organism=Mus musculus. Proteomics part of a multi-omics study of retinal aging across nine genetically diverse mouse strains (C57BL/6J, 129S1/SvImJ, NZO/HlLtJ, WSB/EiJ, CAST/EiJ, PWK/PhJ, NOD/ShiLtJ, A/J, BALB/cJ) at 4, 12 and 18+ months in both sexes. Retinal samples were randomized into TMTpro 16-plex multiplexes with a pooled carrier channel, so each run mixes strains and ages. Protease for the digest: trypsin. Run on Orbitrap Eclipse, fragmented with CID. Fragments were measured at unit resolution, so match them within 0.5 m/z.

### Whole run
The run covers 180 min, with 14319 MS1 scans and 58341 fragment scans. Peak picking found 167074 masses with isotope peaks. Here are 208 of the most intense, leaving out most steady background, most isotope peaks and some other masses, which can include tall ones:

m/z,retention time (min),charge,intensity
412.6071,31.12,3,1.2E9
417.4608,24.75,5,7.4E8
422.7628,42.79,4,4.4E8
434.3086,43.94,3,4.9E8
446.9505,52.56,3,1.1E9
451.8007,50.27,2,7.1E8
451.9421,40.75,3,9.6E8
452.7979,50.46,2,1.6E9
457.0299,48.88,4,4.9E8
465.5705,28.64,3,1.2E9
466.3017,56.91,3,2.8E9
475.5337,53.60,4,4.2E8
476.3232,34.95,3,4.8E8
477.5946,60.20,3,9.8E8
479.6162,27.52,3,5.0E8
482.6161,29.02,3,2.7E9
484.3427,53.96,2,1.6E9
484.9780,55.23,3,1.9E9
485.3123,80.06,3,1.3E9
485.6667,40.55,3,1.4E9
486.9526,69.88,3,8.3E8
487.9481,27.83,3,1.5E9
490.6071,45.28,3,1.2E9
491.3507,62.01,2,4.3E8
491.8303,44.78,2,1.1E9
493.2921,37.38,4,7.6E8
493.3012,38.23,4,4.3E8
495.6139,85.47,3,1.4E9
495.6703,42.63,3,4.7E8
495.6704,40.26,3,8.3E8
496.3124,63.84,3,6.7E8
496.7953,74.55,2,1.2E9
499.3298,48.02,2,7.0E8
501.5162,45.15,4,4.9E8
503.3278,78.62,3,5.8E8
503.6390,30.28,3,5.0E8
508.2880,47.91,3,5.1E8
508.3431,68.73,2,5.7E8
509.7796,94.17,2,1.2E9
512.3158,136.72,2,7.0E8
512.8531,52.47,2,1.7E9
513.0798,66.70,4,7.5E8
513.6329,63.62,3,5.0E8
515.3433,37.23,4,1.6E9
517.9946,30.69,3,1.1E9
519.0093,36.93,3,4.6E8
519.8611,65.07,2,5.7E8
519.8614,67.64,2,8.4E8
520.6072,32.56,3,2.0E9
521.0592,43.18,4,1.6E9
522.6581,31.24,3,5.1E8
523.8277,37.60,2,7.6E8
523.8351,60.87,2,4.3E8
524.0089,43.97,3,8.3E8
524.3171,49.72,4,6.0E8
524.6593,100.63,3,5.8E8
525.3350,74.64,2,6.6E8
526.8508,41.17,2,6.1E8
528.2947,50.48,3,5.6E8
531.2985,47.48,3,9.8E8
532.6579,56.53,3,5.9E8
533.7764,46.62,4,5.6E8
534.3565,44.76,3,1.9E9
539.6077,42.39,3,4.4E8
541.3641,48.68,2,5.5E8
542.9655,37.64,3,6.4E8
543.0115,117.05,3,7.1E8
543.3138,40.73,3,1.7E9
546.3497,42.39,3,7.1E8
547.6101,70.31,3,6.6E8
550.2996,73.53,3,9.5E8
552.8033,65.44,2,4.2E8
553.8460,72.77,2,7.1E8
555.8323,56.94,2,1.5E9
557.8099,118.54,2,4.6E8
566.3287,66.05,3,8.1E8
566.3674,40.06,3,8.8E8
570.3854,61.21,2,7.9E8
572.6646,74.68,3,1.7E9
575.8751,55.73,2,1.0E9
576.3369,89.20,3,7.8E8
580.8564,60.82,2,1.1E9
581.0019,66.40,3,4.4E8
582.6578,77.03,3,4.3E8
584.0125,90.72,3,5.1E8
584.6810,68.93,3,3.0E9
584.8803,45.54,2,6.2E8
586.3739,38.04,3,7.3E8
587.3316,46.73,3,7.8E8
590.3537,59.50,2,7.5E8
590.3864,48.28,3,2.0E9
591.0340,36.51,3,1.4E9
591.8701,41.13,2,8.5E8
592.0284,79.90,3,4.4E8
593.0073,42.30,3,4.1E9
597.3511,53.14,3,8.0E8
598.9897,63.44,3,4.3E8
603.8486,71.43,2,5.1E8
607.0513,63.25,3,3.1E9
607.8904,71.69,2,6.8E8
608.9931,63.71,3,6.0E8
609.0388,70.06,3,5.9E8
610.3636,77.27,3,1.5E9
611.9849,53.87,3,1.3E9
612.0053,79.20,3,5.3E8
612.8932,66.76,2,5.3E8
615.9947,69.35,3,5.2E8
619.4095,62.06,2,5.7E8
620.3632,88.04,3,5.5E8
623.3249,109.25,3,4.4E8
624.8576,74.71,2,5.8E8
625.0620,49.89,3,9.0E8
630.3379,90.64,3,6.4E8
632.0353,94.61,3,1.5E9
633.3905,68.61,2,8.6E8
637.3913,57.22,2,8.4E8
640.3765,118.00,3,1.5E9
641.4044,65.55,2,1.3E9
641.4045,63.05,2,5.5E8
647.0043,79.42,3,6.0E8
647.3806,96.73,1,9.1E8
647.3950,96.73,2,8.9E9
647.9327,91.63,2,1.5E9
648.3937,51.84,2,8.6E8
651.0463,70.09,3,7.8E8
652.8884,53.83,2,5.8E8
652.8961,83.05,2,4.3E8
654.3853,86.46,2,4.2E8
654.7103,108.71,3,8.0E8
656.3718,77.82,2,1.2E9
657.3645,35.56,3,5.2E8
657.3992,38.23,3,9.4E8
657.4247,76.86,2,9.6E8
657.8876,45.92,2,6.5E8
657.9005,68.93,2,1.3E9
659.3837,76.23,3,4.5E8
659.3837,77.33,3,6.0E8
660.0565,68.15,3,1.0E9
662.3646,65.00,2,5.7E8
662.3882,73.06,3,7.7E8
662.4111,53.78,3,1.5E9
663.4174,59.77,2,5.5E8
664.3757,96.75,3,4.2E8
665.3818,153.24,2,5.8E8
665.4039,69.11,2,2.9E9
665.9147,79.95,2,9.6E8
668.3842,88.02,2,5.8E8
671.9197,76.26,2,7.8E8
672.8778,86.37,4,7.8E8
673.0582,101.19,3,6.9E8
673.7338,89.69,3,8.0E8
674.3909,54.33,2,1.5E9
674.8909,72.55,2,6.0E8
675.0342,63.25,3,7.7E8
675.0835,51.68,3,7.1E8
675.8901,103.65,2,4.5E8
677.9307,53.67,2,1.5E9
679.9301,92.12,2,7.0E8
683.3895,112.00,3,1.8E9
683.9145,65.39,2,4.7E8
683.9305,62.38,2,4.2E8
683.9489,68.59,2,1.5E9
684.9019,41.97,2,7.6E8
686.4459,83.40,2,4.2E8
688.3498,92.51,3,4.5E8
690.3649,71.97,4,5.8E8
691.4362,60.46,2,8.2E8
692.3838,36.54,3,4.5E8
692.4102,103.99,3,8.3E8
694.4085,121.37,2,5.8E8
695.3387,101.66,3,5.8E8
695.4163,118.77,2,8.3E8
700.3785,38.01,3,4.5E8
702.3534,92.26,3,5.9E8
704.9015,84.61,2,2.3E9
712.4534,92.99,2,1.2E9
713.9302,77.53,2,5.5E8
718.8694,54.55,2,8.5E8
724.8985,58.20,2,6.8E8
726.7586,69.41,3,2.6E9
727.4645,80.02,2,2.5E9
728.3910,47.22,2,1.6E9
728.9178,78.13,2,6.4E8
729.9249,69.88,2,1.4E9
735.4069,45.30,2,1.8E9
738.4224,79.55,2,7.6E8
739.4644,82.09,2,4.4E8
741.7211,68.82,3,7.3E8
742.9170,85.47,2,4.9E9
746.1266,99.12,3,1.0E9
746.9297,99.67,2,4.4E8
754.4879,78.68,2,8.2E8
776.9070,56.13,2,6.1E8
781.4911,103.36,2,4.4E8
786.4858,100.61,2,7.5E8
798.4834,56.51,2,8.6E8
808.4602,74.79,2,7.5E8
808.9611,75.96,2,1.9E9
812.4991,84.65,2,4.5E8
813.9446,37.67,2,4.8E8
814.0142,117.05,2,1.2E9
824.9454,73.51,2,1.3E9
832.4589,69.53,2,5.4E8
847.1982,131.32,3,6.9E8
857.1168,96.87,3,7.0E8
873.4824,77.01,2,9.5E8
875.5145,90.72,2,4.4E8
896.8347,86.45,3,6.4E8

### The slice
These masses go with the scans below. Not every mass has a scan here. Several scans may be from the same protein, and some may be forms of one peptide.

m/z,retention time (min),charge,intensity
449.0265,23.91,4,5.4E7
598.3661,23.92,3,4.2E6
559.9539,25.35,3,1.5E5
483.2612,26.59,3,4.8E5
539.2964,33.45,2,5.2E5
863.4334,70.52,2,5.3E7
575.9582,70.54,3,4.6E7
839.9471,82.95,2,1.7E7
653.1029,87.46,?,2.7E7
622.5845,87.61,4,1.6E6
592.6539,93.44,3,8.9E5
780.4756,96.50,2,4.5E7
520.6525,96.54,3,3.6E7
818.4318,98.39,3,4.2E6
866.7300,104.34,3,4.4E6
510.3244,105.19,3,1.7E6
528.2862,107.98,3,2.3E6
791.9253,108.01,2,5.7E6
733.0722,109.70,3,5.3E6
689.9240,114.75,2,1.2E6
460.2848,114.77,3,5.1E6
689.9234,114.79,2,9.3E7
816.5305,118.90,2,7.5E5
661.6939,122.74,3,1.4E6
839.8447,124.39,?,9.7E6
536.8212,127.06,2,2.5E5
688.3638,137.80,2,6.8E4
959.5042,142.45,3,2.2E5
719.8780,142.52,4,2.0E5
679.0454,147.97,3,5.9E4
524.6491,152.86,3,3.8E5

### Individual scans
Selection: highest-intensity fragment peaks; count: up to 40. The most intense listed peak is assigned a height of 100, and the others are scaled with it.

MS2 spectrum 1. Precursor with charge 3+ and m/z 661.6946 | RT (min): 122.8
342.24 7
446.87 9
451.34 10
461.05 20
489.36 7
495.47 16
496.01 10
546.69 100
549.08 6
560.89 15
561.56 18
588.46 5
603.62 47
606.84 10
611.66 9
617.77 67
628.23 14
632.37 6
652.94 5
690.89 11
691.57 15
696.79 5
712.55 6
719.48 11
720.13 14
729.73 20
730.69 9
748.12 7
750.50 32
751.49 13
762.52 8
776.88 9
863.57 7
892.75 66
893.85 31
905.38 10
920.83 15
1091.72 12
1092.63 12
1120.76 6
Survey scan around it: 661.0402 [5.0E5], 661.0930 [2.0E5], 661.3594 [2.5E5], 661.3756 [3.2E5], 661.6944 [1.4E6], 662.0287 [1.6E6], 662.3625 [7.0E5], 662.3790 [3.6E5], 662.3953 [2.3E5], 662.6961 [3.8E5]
Candidate: [TMTpro]-LTPLYPMLFGGGQER
Reliability: firm, 99%
Alternative assignments: -
Explained peaks: y4 at 489.36, b6(2+) at 495.47, y10(2+) at 546.69, b7(2+) at 560.89, a3 at 588.46, y6 at 603.62, b8(2+) at 617.77, y11(2+) at 628.23, b10(2+) at 719.48, b4 at 729.73, b4 M+1 at 730.69, b11(2+) at 748.12, y7 at 750.50, y7 M+1 at 751.49, b12(2+) at 776.88, y8 at 863.57, b5 at 892.75, b5 M+1 at 893.85, b14(2+) at 905.38, y10 at 1091.72, b7 at 1120.76

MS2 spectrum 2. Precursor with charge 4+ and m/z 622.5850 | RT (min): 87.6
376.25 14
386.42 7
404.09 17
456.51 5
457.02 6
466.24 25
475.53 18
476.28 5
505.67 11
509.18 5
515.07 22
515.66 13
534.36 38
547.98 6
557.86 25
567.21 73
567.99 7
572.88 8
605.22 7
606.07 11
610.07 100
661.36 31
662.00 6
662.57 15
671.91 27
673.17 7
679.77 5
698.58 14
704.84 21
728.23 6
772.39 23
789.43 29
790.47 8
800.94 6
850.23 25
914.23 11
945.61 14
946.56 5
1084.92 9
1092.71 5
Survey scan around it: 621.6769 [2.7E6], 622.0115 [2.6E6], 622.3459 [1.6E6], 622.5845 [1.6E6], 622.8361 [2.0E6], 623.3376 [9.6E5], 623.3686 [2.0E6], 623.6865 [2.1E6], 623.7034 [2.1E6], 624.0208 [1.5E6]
Candidate: [TMTpro]-HGYK[TMTpro]DWFGVQWVSNR
Reliability: firm, 99%
Alternative assignments: -
Explained peaks: y3 at 376.25, y4 at 475.53, b7(3+) at 515.07, b8(3+) at 534.36, b4(2+) at 547.98, b9(3+) at 567.21, y5 at 661.36, b11(3+) at 671.91, b6(2+) at 698.58, b12(3+) at 704.84, b7(2+) or y6-NH3 at 772.39, y6 at 789.43, y6 M+1 at 790.47, b9(2+) at 850.23, b10(2+) at 914.23, y8 at 945.61, y8 M+1 at 946.56, y9 at 1092.71

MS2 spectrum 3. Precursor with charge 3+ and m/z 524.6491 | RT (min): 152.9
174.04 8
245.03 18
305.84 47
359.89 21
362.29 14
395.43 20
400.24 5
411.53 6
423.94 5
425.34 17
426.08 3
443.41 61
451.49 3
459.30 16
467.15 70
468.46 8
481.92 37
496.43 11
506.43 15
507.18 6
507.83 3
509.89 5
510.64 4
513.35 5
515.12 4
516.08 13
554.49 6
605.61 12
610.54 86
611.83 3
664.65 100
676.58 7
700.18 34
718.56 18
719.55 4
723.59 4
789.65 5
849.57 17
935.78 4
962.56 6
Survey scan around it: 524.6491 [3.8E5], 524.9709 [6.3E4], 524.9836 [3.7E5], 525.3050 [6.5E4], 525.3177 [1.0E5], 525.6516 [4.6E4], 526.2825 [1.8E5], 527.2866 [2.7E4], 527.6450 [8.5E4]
Candidate: [Acetyl]-MAPVLPVVLPLQPR
Reliability: firm, 99%
Alternative assignments: -
Explained peaks: b1 at 174.04, b2 at 245.03, y5(2+) at 305.84, y6(2+) at 362.29, y3 at 400.24, b8(2+) at 425.34, b9(2+) at 481.92, y4-NH3 at 496.43, y9(2+) at 509.89, y4 at 513.35, b5 at 554.49, y5 at 610.54, y12(2+) at 664.65, y13(2+) at 700.18, y6 at 723.59, b8 at 849.57, b9 at 962.56

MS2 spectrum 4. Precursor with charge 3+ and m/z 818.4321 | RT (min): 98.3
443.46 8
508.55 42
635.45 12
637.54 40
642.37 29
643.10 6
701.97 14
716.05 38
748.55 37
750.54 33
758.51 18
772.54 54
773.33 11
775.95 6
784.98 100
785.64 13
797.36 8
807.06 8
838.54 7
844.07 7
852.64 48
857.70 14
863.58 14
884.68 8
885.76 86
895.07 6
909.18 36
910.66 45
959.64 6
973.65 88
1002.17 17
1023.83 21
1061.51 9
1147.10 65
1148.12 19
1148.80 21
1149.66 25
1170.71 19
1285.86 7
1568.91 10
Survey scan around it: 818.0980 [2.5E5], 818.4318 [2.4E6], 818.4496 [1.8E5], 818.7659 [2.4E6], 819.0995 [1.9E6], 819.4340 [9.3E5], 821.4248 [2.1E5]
Candidate: [TMTpro]-C[Carbamidomethyl]GIIHPGEDFLC[Carbamidomethyl]LEGK[TMTpro]
Reliability: tentative, 50%
Alternative assignments: [TMTpro]-C[Carbamidomethyl]GILHPGEDFLC[Carbamidomethyl]LEGK[TMTpro] (tentative, 50%)
Explained peaks for the leading candidate: b5(2+) at 443.46, y2 at 508.55, b3 at 635.45, y3 at 637.54, b9(2+) at 642.37, b10(2+) at 716.05, b4 at 748.55, y4 at 750.54, b11(2+) at 772.54, y11-H2O(2+) at 775.95, y11(2+) at 784.98, b12(2+) at 852.64, a5 at 857.70, b5 at 885.76, b13(2+) at 909.18, y5 at 910.66, b14(2+) at 973.65, b15(2+) at 1002.17, y6 at 1023.83, y7 at 1170.71, y8 at 1285.86, y11 at 1568.91

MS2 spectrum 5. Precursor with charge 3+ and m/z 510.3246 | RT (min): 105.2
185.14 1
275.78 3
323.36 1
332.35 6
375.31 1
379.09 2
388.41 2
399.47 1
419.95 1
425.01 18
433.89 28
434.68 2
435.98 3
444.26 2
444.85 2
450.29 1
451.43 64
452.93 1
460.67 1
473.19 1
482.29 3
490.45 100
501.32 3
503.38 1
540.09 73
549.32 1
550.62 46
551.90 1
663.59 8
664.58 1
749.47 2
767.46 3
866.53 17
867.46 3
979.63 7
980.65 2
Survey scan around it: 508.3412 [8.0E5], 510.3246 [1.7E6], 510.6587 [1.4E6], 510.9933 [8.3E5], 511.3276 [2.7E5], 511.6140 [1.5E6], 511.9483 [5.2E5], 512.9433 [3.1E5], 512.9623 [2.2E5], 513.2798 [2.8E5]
Candidate: [TMTpro]-FIDSVLVK[TMTpro]
Reliability: good, 95%
Alternative assignments: -
Explained peaks: y2(2+) at 275.78, y3(2+) at 332.35, b5-H2O(2+) at 425.01, b5(2+) at 433.89, y1 at 451.43, b6(2+) at 490.45, b7(2+) at 540.09, y2 at 550.62, y3 at 663.59, y3 M+1 at 664.58, b4 at 767.46, b5 at 866.53, b5 M+1 at 867.46, b6 at 979.63, b6 M+1 at 980.65

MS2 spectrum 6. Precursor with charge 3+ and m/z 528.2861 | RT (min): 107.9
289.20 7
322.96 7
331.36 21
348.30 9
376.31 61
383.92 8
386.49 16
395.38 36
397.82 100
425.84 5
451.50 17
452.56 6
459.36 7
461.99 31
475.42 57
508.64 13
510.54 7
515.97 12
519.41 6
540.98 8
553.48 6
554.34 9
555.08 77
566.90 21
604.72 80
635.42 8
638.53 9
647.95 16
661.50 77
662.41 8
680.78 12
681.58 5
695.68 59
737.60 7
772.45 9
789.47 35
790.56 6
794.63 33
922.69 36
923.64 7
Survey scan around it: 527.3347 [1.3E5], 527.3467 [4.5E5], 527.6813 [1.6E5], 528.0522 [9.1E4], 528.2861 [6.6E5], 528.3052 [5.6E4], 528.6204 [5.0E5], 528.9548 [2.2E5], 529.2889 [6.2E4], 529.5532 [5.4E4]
Relative to scan 2, this peptide measures about 904.47 Da lighter. Shared peaks include that scan's y3, y4, y5 and y6. Shifted by that mass, divided by the ion's charge: that scan's b10(2+) to 461.99 (b5(2+) here).
Candidate: [TMTpro]-WFGVQWVSNR
Reliability: firm, 99%
Alternative assignments: -
Explained peaks: y2 at 289.20, y5(2+) at 331.36, b3(2+) at 348.30, y3 at 376.31, y6-H2O(2+) at 386.49, y6(2+) at 395.38, b5(2+) at 461.99, y4 at 475.42, b6(2+) at 555.08, b7(2+) at 604.72, b2 at 638.53, b8(2+) at 647.95, y5 at 661.50, y5 M+1 at 662.41, b3 at 695.68, y6 at 789.47, y6 M+1 at 790.56, b4 at 794.63, b5 at 922.69, b5 M+1 at 923.64

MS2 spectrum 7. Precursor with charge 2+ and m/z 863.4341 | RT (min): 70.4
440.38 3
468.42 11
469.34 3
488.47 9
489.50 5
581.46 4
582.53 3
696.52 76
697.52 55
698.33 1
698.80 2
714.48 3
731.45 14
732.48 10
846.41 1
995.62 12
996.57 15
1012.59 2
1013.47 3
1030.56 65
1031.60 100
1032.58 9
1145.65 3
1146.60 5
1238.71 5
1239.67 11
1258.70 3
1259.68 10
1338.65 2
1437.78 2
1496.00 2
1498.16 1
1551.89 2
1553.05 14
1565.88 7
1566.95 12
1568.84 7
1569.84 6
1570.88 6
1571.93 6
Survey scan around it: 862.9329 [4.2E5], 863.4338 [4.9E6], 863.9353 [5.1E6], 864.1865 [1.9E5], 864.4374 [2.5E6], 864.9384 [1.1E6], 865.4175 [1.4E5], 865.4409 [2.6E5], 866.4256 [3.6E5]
Candidate: [TMTpro]-YLDPSDQDVVDR
Reliability: firm, 99%
Alternative assignments: -
Explained peaks: a1 at 440.38, b1 at 468.42, b1 M+1 at 469.34, y4 at 488.47, b2 at 581.46, b3 at 696.52, y6-NH3 at 714.48, y6 at 731.45, b6 at 995.62, y9-H2O at 1012.59, y9-NH3 at 1013.47, y9 at 1030.56, y10 at 1145.65, b8 at 1238.71, y11 at 1258.70, b11 at 1551.89

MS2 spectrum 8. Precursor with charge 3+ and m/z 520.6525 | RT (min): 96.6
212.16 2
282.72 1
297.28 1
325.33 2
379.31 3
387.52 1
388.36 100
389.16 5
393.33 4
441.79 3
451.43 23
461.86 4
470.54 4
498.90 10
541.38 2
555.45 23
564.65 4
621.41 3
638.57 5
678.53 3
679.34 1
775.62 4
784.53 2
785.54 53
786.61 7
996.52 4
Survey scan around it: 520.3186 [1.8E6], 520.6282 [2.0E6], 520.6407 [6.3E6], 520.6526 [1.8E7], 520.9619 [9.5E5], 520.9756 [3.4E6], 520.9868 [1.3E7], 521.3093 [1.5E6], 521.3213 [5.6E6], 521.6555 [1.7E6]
Candidate: [TMTpro]-GYLFPGGLK[TMTpro]
Reliability: firm, 99%
Alternative assignments: -
Explained peaks: y5-H2O(2+) at 379.31, y5(2+) at 388.36, b4(2+) at 393.33, b5(2+) at 441.79, y1 at 451.43, b6(2+) at 470.54, b7(2+) at 498.90, b8(2+) at 555.45, y2 at 564.65, y3 at 621.41, b3 at 638.57, y4 at 678.53, y4 M+1 at 679.34, y5 at 775.62, b4 at 785.54, b4 M+1 at 786.61, b7 at 996.52

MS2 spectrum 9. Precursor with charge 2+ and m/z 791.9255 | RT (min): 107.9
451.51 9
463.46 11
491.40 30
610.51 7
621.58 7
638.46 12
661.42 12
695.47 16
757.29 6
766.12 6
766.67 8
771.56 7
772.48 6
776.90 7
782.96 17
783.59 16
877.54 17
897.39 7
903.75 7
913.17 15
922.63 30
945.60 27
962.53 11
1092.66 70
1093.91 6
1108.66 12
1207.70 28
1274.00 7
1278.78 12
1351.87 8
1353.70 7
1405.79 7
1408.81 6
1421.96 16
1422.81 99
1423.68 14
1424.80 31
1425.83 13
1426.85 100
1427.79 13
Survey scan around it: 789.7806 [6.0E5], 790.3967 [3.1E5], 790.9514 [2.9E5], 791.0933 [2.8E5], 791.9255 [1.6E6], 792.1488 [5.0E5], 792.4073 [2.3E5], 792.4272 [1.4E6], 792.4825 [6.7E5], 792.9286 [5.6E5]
The same neutral mass as scan 6, at another charge and at about the same time. Shared peaks include scan 6's b2, b3, b5 and y5.
Candidate: [TMTpro]-WFGVQWVSNR
Reliability: firm, 99%
Alternative assignments: -
Explained peaks: a1 at 463.46, b1 at 491.40, a2 at 610.51, b2 at 638.46, y5 at 661.42, b3 at 695.47, a4 at 766.67, y6-H2O at 771.56, parent-H2O(2+) at 782.96, b5 at 922.63, y8 at 945.60, y9 at 1092.66, b6 at 1108.66, b7 at 1207.70, b9 at 1408.81

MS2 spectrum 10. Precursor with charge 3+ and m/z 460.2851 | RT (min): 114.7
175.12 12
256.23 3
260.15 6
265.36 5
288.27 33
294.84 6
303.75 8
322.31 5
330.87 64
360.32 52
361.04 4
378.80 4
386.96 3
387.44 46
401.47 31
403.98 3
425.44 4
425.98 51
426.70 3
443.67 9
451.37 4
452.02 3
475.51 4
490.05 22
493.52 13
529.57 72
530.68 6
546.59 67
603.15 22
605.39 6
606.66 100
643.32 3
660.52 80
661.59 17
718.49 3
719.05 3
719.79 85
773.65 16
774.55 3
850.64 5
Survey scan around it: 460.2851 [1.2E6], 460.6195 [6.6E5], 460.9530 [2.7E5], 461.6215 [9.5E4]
Candidate: [TMTpro]-STLIMQLLR
Reliability: firm, 99%
Alternative assignments: -
Explained peaks: y1 at 175.12, y4(2+) at 265.36, y2 at 288.27, b3(2+) at 303.75, y5(2+) at 330.87, b4(2+) at 360.32, y6(2+) at 387.44, y3 at 401.47, b5(2+) at 425.98, y7(2+) at 443.67, b2-H2O at 475.51, b6(2+) at 490.05, b2 at 493.52, y4 at 529.57, y4 M+1 at 530.68, b7(2+) at 546.59, b8(2+) at 603.15, b3 at 606.66, y5 at 660.52, y5 M+1 at 661.59, b4 at 719.79, y6 at 773.65, y6 M+1 at 774.55, b5 at 850.64

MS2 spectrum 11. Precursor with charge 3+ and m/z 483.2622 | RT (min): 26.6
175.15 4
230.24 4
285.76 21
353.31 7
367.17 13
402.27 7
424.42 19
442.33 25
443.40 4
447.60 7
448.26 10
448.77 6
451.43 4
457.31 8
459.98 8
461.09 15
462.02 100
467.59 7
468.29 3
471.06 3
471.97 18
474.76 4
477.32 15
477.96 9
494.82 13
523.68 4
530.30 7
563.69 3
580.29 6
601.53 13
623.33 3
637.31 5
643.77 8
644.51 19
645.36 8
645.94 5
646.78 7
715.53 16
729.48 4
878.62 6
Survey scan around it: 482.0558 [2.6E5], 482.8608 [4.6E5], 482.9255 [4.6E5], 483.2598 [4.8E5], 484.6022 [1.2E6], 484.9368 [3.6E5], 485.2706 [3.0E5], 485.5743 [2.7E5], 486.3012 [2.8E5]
Candidate: [TMTpro]-HQYNAQLNR
Reliability: firm, 99%
Alternative assignments: -
Explained peaks: y1 at 175.15, b2(2+) at 285.76, b3(2+) at 367.17, y3 at 402.27, b4(2+) at 424.42, b1 at 442.33, b1 M+1 at 443.40, b5(2+) at 459.98, parent-H2O(3+) at 477.32, y4 at 530.30, y5 at 601.53, y6 at 715.53, y7 at 878.62

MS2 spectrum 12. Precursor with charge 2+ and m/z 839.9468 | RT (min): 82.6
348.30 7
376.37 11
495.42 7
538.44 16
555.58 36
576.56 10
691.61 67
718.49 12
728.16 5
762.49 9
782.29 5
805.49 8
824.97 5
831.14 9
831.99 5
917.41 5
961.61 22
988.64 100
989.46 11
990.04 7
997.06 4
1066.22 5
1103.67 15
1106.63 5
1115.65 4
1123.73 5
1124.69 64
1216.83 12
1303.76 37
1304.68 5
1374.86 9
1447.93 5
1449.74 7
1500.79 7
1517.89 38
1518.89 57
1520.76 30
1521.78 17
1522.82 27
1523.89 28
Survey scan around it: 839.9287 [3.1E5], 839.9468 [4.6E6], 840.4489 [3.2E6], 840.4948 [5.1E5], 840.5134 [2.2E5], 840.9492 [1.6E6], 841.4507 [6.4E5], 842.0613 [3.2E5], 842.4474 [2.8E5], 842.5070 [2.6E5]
Candidate: [TMTpro]-ASLDAAQYPPWR
Reliability: firm, 99%
Alternative assignments: -
Explained peaks: a1 at 348.30, b1 at 376.37, y4-NH3 at 538.44, y4 at 555.58, b3 at 576.56, b4 at 691.61, y5 at 718.49, b5 at 762.49, parent-H2O(2+) at 831.14, b7 at 961.61, y8 at 988.64, y8 M+1 at 989.46, y9 at 1103.67, b8-H2O at 1106.63, b8 at 1124.69, y10 at 1216.83, y11 at 1303.76, y11 M+1 at 1304.68

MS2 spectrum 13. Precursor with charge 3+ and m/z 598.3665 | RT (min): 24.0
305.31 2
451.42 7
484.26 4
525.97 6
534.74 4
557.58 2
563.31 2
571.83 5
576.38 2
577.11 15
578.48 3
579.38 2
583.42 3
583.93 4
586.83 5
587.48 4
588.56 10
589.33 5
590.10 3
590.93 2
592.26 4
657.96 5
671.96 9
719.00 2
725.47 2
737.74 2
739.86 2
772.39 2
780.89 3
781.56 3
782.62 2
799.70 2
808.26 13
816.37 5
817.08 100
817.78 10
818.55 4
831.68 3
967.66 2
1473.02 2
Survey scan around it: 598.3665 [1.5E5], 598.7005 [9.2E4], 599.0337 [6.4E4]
Candidate: [TMTpro]-K[TMTpro]TETHHK[TMTpro]
Reliability: firm, 99%
Alternative assignments: -
Explained peaks: y1 at 451.42, b3(2+) at 484.26, b4-H2O(2+) at 525.97, b4(2+) at 534.74, y2 at 588.56, b6(2+) at 671.96, y3 at 725.47, b1 at 737.74, b3 at 967.66

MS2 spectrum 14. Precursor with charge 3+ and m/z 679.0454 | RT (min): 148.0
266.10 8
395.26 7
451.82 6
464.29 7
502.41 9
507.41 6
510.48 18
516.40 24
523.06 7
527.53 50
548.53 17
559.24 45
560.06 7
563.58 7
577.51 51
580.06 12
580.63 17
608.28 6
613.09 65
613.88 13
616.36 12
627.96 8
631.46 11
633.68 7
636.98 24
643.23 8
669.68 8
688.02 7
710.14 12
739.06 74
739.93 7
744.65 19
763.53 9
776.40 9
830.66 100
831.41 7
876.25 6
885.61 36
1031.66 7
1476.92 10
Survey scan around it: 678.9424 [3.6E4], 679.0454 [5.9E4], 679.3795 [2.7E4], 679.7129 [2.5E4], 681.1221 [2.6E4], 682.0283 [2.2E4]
Candidate: [TMTpro]-SLVVNTIQLFGPPVSC[Carbamidomethyl]
Reliability: good, 90%
Alternative assignments: -
Explained peaks: y2 at 266.10, b7(2+) at 516.40, y5 at 559.24, y5 M+1 at 560.06, b8(2+) at 580.63, y6 at 616.36, b9-H2O(2+) at 627.96, b9(2+) at 636.98, b11(2+) at 739.06, y7 at 763.53, b14(2+) at 885.61, b7 at 1031.66, b11 at 1476.92

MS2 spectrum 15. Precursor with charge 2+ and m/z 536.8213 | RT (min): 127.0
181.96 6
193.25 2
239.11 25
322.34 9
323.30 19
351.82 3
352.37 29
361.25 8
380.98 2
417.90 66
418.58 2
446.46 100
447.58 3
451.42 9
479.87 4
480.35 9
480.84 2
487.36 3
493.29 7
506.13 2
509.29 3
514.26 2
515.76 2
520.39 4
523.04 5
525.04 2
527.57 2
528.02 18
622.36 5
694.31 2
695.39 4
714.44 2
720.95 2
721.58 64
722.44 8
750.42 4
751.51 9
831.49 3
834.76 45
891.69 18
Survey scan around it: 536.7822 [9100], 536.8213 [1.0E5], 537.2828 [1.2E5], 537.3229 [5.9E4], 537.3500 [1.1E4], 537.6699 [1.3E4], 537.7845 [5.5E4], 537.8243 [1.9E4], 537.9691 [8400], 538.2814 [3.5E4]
Candidate: [TMTpro]-GFLVIGY
Reliability: good, 95%
Alternative assignments: -
Explained peaks: y2 at 239.11, y3 at 352.37, y4 at 451.42, b2 at 509.29, parent-H2O(2+) at 528.02, b3 at 622.36, b4 at 721.58, b4 M+1 at 722.44, b5 at 834.76, b6 at 891.69

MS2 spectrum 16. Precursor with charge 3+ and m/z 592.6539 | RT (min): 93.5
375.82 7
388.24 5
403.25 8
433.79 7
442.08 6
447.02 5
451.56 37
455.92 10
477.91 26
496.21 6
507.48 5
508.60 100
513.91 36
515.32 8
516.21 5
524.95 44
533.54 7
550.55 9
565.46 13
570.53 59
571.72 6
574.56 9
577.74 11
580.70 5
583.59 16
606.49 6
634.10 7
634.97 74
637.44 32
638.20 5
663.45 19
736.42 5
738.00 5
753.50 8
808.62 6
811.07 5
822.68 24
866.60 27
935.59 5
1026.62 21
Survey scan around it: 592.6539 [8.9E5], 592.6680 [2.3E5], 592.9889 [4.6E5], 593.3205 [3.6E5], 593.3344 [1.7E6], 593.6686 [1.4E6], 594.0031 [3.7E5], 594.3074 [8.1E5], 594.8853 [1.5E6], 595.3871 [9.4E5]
Candidate: [TMTpro]-GEDFLC[Carbamidomethyl]LEGK[TMTpro]
Reliability: firm, 99%
Alternative assignments: -
Explained peaks: y4(2+) at 375.82, b5(2+) at 433.79, y1 at 451.56, y5(2+) at 455.92, y2 at 508.60, b6(2+) at 513.91, b7(2+) at 570.53, b3 at 606.49, b8(2+) at 634.97, y3 at 637.44, b9(2+) at 663.45, b4 at 753.50, b5 at 866.60, b6 at 1026.62

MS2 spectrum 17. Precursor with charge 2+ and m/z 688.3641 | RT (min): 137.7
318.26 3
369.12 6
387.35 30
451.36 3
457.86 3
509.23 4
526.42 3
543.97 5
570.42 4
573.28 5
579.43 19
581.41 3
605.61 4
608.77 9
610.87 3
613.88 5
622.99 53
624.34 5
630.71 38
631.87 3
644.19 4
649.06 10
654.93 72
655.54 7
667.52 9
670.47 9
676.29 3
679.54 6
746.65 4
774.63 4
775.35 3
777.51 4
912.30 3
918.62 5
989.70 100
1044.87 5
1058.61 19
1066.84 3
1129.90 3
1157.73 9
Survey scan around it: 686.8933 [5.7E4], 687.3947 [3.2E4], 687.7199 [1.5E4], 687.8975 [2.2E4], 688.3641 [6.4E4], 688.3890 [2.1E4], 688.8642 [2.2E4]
Candidate: [TMTpro]-FFFGDAPASL
Reliability: firm, 99%
Alternative assignments: -
Explained peaks: y4 at 387.35, b2-H2O at 581.41, parent-H2O(2+) at 679.54, b3 at 746.65, y8 at 777.51, b5 at 918.62, b6 at 989.70, a7 at 1058.61, b8 at 1157.73

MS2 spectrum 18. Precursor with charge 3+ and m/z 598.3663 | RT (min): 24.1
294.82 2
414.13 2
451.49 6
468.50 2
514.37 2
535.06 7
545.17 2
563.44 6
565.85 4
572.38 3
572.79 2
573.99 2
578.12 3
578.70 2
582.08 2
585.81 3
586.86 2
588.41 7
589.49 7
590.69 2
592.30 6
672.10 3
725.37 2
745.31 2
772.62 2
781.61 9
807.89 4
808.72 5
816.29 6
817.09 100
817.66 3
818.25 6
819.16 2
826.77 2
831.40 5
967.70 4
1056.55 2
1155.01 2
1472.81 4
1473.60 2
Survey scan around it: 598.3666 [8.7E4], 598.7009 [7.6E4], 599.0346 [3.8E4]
The same precursor as scan 13 and at about the same time. Shared peaks include scan 13's b3, b4(2+), b6(2+), y1 and y2.
Candidate: [TMTpro]-K[TMTpro]TETHHK[TMTpro]
Reliability: good, 90%
Alternative assignments: -
Explained peaks: y2(2+) at 294.82, y4(2+) at 414.13, y1 at 451.49, b4(2+) at 535.06, y2 at 588.41, b6(2+) at 672.10, b3 at 967.70, y6 at 1056.55

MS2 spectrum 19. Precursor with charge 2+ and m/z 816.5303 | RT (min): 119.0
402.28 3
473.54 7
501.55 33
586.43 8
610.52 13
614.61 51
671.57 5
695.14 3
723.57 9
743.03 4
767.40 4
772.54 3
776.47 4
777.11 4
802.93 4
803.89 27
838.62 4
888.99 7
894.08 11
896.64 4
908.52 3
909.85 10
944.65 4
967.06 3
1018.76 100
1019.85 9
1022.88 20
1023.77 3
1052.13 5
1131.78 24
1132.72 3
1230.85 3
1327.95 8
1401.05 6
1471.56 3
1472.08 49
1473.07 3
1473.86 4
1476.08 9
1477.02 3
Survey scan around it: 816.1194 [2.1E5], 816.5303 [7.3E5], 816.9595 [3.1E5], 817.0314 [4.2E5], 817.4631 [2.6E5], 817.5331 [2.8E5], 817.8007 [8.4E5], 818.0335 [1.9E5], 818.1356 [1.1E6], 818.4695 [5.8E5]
Relative to scan 3, the neutral mass is about 60.12 Da heavier. The peaks in common include that scan's y5 and y6. Shifted by that mass: scan 3's b5 to 614.61 (b3 here), b8 to 909.85 (b6 here), b9 to 1022.88 (b7 here).
Candidate: [TMTpro]-PVLPVVLPLQPR
Reliability: fair, 75%
Alternative assignments: something else (speculative, 25%)
Explained peaks: b1 at 402.28, a2 at 473.54, b2 at 501.55, a3 at 586.43, y5 at 610.52, b3 at 614.61, y6 at 723.57, b6 at 909.85, y9 at 1018.76, y9 M+1 at 1019.85, b7 at 1022.88, b7 M+1 at 1023.77, y10 at 1131.78, y10 M+1 at 1132.72, y11 at 1230.85

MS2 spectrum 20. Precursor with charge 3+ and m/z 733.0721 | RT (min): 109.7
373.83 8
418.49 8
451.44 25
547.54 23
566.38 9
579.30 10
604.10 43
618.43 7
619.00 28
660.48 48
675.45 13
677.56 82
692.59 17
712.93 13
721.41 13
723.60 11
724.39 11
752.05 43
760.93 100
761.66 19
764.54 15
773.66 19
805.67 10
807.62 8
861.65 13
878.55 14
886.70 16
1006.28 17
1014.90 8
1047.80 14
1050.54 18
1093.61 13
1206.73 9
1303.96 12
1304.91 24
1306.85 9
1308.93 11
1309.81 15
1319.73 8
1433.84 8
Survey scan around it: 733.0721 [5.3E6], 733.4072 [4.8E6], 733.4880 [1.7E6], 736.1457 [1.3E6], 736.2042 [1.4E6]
Candidate: [TMTpro]-SVFYYEILNSPEK[TMTpro]
Reliability: firm, 99%
Alternative assignments: -
Explained peaks: y4-H2O(2+) at 373.83, y1 at 451.44, b6(2+) at 547.54, b7(2+) at 604.10, b8(2+) at 660.48, y3 at 677.56, b10-H2O(2+) at 752.05, b10(2+) at 760.93, y4 at 764.54, y5 at 878.55, b6 at 1093.61, b7 at 1206.73, b8 at 1319.73, b9 at 1433.84

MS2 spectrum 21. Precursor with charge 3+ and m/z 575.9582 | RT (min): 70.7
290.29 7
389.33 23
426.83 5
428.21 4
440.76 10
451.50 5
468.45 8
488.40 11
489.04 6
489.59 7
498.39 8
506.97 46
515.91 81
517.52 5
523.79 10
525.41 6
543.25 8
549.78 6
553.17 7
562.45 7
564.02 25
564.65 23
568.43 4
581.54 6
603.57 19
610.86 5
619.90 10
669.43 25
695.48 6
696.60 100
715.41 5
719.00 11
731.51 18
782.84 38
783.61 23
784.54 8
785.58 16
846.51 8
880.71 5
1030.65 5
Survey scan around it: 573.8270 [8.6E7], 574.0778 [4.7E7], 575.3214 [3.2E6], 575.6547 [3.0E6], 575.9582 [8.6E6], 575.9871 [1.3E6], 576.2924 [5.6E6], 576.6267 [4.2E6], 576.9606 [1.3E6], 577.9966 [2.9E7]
Same neutral mass as scan 7, in a different charge state and at about the same time. The peaks in common include that scan's b1, b2, b3, y4, y6 and y9.
Candidate: [TMTpro]-YLDPSDQDVVDR
Reliability: firm, 99%
Alternative assignments: -
Explained peaks: y2 at 290.29, y3 at 389.33, b1 at 468.45, y4 at 488.40, b6(2+) at 498.39, y9-H2O(2+) at 506.97, y9(2+) at 515.91, b7(2+) at 562.45, b2 at 581.54, y5 at 603.57, b8(2+) at 619.90, b9(2+) at 669.43, b3 at 696.60, b10(2+) at 719.00, y6 at 731.51, y7 at 846.51, b5 at 880.71, y9 at 1030.65

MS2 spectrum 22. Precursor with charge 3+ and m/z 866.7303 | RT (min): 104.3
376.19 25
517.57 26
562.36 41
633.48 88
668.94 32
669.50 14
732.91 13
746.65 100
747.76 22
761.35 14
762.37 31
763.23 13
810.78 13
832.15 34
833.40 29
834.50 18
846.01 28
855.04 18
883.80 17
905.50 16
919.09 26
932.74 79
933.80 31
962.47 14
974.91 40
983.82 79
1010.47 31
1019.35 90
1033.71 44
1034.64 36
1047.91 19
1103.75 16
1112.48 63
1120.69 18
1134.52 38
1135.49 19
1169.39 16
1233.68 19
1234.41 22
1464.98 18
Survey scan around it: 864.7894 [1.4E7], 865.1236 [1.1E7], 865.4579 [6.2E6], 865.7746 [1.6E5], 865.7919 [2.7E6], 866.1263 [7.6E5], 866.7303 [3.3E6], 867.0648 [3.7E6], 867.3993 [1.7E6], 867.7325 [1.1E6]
Candidate: [TMTpro]-NLTLWTSDTQGDEAEAGEGGEN
Reliability: firm, 99%
Alternative assignments: -
Explained peaks: y4 at 376.19, b6(2+) at 517.57, y6 at 562.36, b3 or y7 at 633.48, b9(2+) at 668.94, b4 at 746.65, b4 M+1 at 747.76, b11(2+) at 761.35, y8 at 762.37, y8 M+1 at 763.23, y9 at 833.40, y9 M+1 at 834.50, b13(2+) at 883.80, b14(2+) at 919.09, b5 at 932.74, b5 M+1 at 933.80, y10 at 962.47, b15(2+) at 983.82, b16(2+) at 1019.35, b6 at 1033.71, b6 M+1 at 1034.64, b17(2+) at 1047.91, b7-NH3 at 1103.75, b18(2+) at 1112.48, b7 at 1120.69, y12 at 1134.52, y12 M+1 at 1135.49, b20(2+) at 1169.39, b21(2+) at 1233.68, b10 at 1464.98

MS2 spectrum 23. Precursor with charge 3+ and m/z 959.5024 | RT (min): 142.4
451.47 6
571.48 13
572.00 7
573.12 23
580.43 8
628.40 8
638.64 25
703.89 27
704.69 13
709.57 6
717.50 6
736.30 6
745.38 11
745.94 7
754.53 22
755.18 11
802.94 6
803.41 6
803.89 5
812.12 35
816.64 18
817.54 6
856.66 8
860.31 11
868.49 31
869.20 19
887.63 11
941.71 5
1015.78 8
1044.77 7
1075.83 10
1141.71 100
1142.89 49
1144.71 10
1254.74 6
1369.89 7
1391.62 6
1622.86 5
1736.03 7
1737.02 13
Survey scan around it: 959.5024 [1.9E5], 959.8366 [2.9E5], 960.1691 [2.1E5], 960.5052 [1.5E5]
Candidate: [TMTpro]-AVEIVAQEMMTDLPSTFEEK[TMTpro]
Reliability: firm, 99%
Alternative assignments: -
Explained peaks: y1 at 451.47, y7(2+) at 571.48, b8(2+) at 573.12, y2 at 580.43, b9(2+) at 638.64, b10(2+) at 703.89, y3 at 709.57, b4 at 717.50, y10(2+) at 736.30, b11-H2O(2+) at 745.38, b11(2+) at 754.53, b12-H2O(2+) at 802.94, b12(2+) at 812.12, b5 at 816.64, b5 M+1 at 817.54, y4 at 856.66, b13(2+) at 868.49, b6 at 887.63, b7 at 1015.78, y6 at 1044.77, b17-H2O(2+) at 1075.83, y7 at 1141.71, y7 M+1 at 1142.89, b8 at 1144.71, y8 at 1254.74, y9 at 1369.89, b12 at 1622.86, b13 at 1736.03

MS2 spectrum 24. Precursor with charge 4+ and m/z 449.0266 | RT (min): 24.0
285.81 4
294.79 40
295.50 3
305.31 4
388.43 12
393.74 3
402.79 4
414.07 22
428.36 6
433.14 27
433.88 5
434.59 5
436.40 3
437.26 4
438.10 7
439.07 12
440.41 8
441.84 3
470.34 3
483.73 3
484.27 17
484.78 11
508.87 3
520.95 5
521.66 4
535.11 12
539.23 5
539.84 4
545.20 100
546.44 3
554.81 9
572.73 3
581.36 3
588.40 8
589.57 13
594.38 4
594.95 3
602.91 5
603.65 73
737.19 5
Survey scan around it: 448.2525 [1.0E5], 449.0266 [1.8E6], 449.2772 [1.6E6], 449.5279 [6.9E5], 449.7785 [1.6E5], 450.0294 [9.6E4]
The same neutral mass as scan 18, in a different charge state and at about the same time. The peaks in common include scan 18's b4(2+), y2, y2(2+) and y4(2+).
Candidate: [TMTpro]-K[TMTpro]TETHHK[TMTpro]
Reliability: good, 90%
Alternative assignments: -
Explained peaks: y2(2+) at 294.79, y4(2+) at 414.07, b3(2+) at 484.27, b4(2+) at 535.11, y2 at 588.40, b5(2+) at 603.65

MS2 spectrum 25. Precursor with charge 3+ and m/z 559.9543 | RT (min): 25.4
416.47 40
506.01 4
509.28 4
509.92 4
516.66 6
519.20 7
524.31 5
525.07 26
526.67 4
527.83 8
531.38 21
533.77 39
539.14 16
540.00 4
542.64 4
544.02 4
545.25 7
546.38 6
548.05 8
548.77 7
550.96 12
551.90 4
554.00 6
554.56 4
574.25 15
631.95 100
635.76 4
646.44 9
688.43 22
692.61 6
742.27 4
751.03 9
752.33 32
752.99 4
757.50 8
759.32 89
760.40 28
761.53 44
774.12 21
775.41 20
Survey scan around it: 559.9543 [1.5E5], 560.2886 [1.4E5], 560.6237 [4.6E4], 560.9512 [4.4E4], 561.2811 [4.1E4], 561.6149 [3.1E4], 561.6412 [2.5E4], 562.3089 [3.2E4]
Candidate: [TMTpro]-RGQQEEDDLQR
Reliability: firm, 99%
Alternative assignments: -
Explained peaks: y3 at 416.47, y4 at 531.38, b7(2+) at 574.25, b8(2+) at 631.95, b3 or y5 at 646.44, b9(2+) at 688.43, b10(2+) at 752.33, b4-NH3 at 757.50, y6 at 775.41

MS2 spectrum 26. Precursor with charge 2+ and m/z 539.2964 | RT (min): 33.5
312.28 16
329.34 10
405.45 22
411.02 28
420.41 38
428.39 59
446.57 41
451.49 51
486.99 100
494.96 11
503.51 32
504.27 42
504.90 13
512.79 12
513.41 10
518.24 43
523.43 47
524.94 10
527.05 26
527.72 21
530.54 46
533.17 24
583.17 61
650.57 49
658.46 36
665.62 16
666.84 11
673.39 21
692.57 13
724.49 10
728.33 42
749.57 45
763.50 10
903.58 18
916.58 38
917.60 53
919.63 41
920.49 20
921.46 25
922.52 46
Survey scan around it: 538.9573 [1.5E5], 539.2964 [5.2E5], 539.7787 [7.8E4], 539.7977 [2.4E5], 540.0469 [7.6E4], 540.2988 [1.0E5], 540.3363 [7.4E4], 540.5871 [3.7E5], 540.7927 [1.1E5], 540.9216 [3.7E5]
Candidate: [TMTpro]-DTEVPGR
Reliability: good, 90%
Alternative assignments: -
Explained peaks: y3-NH3 at 312.28, y3 at 329.34, b1 at 420.41, y4 at 428.39, b2-H2O at 503.51, parent-H2O(2+) at 530.54, b3 at 650.57, y6 at 658.46, b4 at 749.57, b6 at 903.58

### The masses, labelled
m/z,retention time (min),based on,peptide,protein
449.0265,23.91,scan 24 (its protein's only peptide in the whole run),[TMTpro]-K[TMTpro]TETHHK[TMTpro],H2ac15 (rests on one peptide)
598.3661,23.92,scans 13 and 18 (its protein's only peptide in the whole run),[TMTpro]-K[TMTpro]TETHHK[TMTpro],H2ac15 (rests on one peptide)
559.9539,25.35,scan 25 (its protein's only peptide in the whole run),[TMTpro]-RGQQEEDDLQR,Ankrd13d (rests on one peptide)
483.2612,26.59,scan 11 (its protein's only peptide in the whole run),[TMTpro]-HQYNAQLNR,Tchp (rests on one peptide)
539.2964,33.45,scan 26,[TMTpro]-DTEVPGR,Rom1
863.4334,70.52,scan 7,[TMTpro]-YLDPSDQDVVDR,Rom1
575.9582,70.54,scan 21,[TMTpro]-YLDPSDQDVVDR,Rom1
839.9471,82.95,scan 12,[TMTpro]-ASLDAAQYPPWR,Rom1
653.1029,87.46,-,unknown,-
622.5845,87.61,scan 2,[TMTpro]-HGYK[TMTpro]DWFGVQWVSNR,Rom1
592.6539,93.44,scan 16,[TMTpro]-GEDFLC[Carbamidomethyl]LEGK[TMTpro],Atp2b1 (or a close relative)
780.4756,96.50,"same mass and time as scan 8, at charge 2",[TMTpro]-GYLFPGGLK[TMTpro],Rom1
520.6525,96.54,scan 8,[TMTpro]-GYLFPGGLK[TMTpro],Rom1
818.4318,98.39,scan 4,[TMTpro]-C[Carbamidomethyl]GIIHPGEDFLC[Carbamidomethyl]LEGK[TMTpro] (I or L uncertain),Atp2b1 (or a close relative)
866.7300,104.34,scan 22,[TMTpro]-NLTLWTSDTQGDEAEAGEGGEN,Ywhaz
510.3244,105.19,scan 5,[TMTpro]-FIDSVLVK[TMTpro],Tom1l2
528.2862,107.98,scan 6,[TMTpro]-WFGVQWVSNR,Rom1
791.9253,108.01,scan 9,[TMTpro]-WFGVQWVSNR,Rom1
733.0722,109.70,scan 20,[TMTpro]-SVFYYEILNSPEK[TMTpro],Ywhaz (or a close relative)
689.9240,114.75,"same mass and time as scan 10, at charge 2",[TMTpro]-STLIMQLLR,Ywhaz (or a close relative)
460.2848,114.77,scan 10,[TMTpro]-STLIMQLLR,Ywhaz (or a close relative)
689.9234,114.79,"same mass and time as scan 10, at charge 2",[TMTpro]-STLIMQLLR,Ywhaz (or a close relative)
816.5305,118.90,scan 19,[TMTpro]-PVLPVVLPLQPR (uncertain),"Rom1, if the peptide is right"
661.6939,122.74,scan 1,[TMTpro]-LTPLYPMLFGGGQER,Scly
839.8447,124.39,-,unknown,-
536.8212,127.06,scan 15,[TMTpro]-GFLVIGY,Nbea (or a close relative)
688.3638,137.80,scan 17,[TMTpro]-FFFGDAPASL,Mtx1
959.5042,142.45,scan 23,[TMTpro]-AVEIVAQEMMTDLPSTFEEK[TMTpro],Scp2
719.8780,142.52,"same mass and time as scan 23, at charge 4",[TMTpro]-AVEIVAQEMMTDLPSTFEEK[TMTpro],Scp2
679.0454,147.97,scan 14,[TMTpro]-SLVVNTIQLFGPPVSC[Carbamidomethyl],Lage3
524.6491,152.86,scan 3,[Acetyl]-MAPVLPVVLPLQPR,Rom1

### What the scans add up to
- Scans 2, 3, 6, 7, 8, 9, 12, 21 and 26: 7 peptides of Rod outer segment membrane protein 1 (Rom1, P32958). These scans cover residues 1-14, 86-97, 146-152, 172-198 and 308-316 of its 351 residues. Scan 19 may belong here too.
- Scans 4 and 16: 2 peptides of Plasma membrane calcium-transporting ATPase 1 (Atp2b1, G5E829). These scans cover residues 722-737 of its 1220 residues. Each could also come from a close relative.
- Scans 10, 20 and 22: 3 peptides of 14-3-3 protein zeta/delta (Ywhaz, P63101). These scans cover residues 175-187, 214-222 and 224-245 of its 245 residues. 2 of the peptides could also come from a close relative.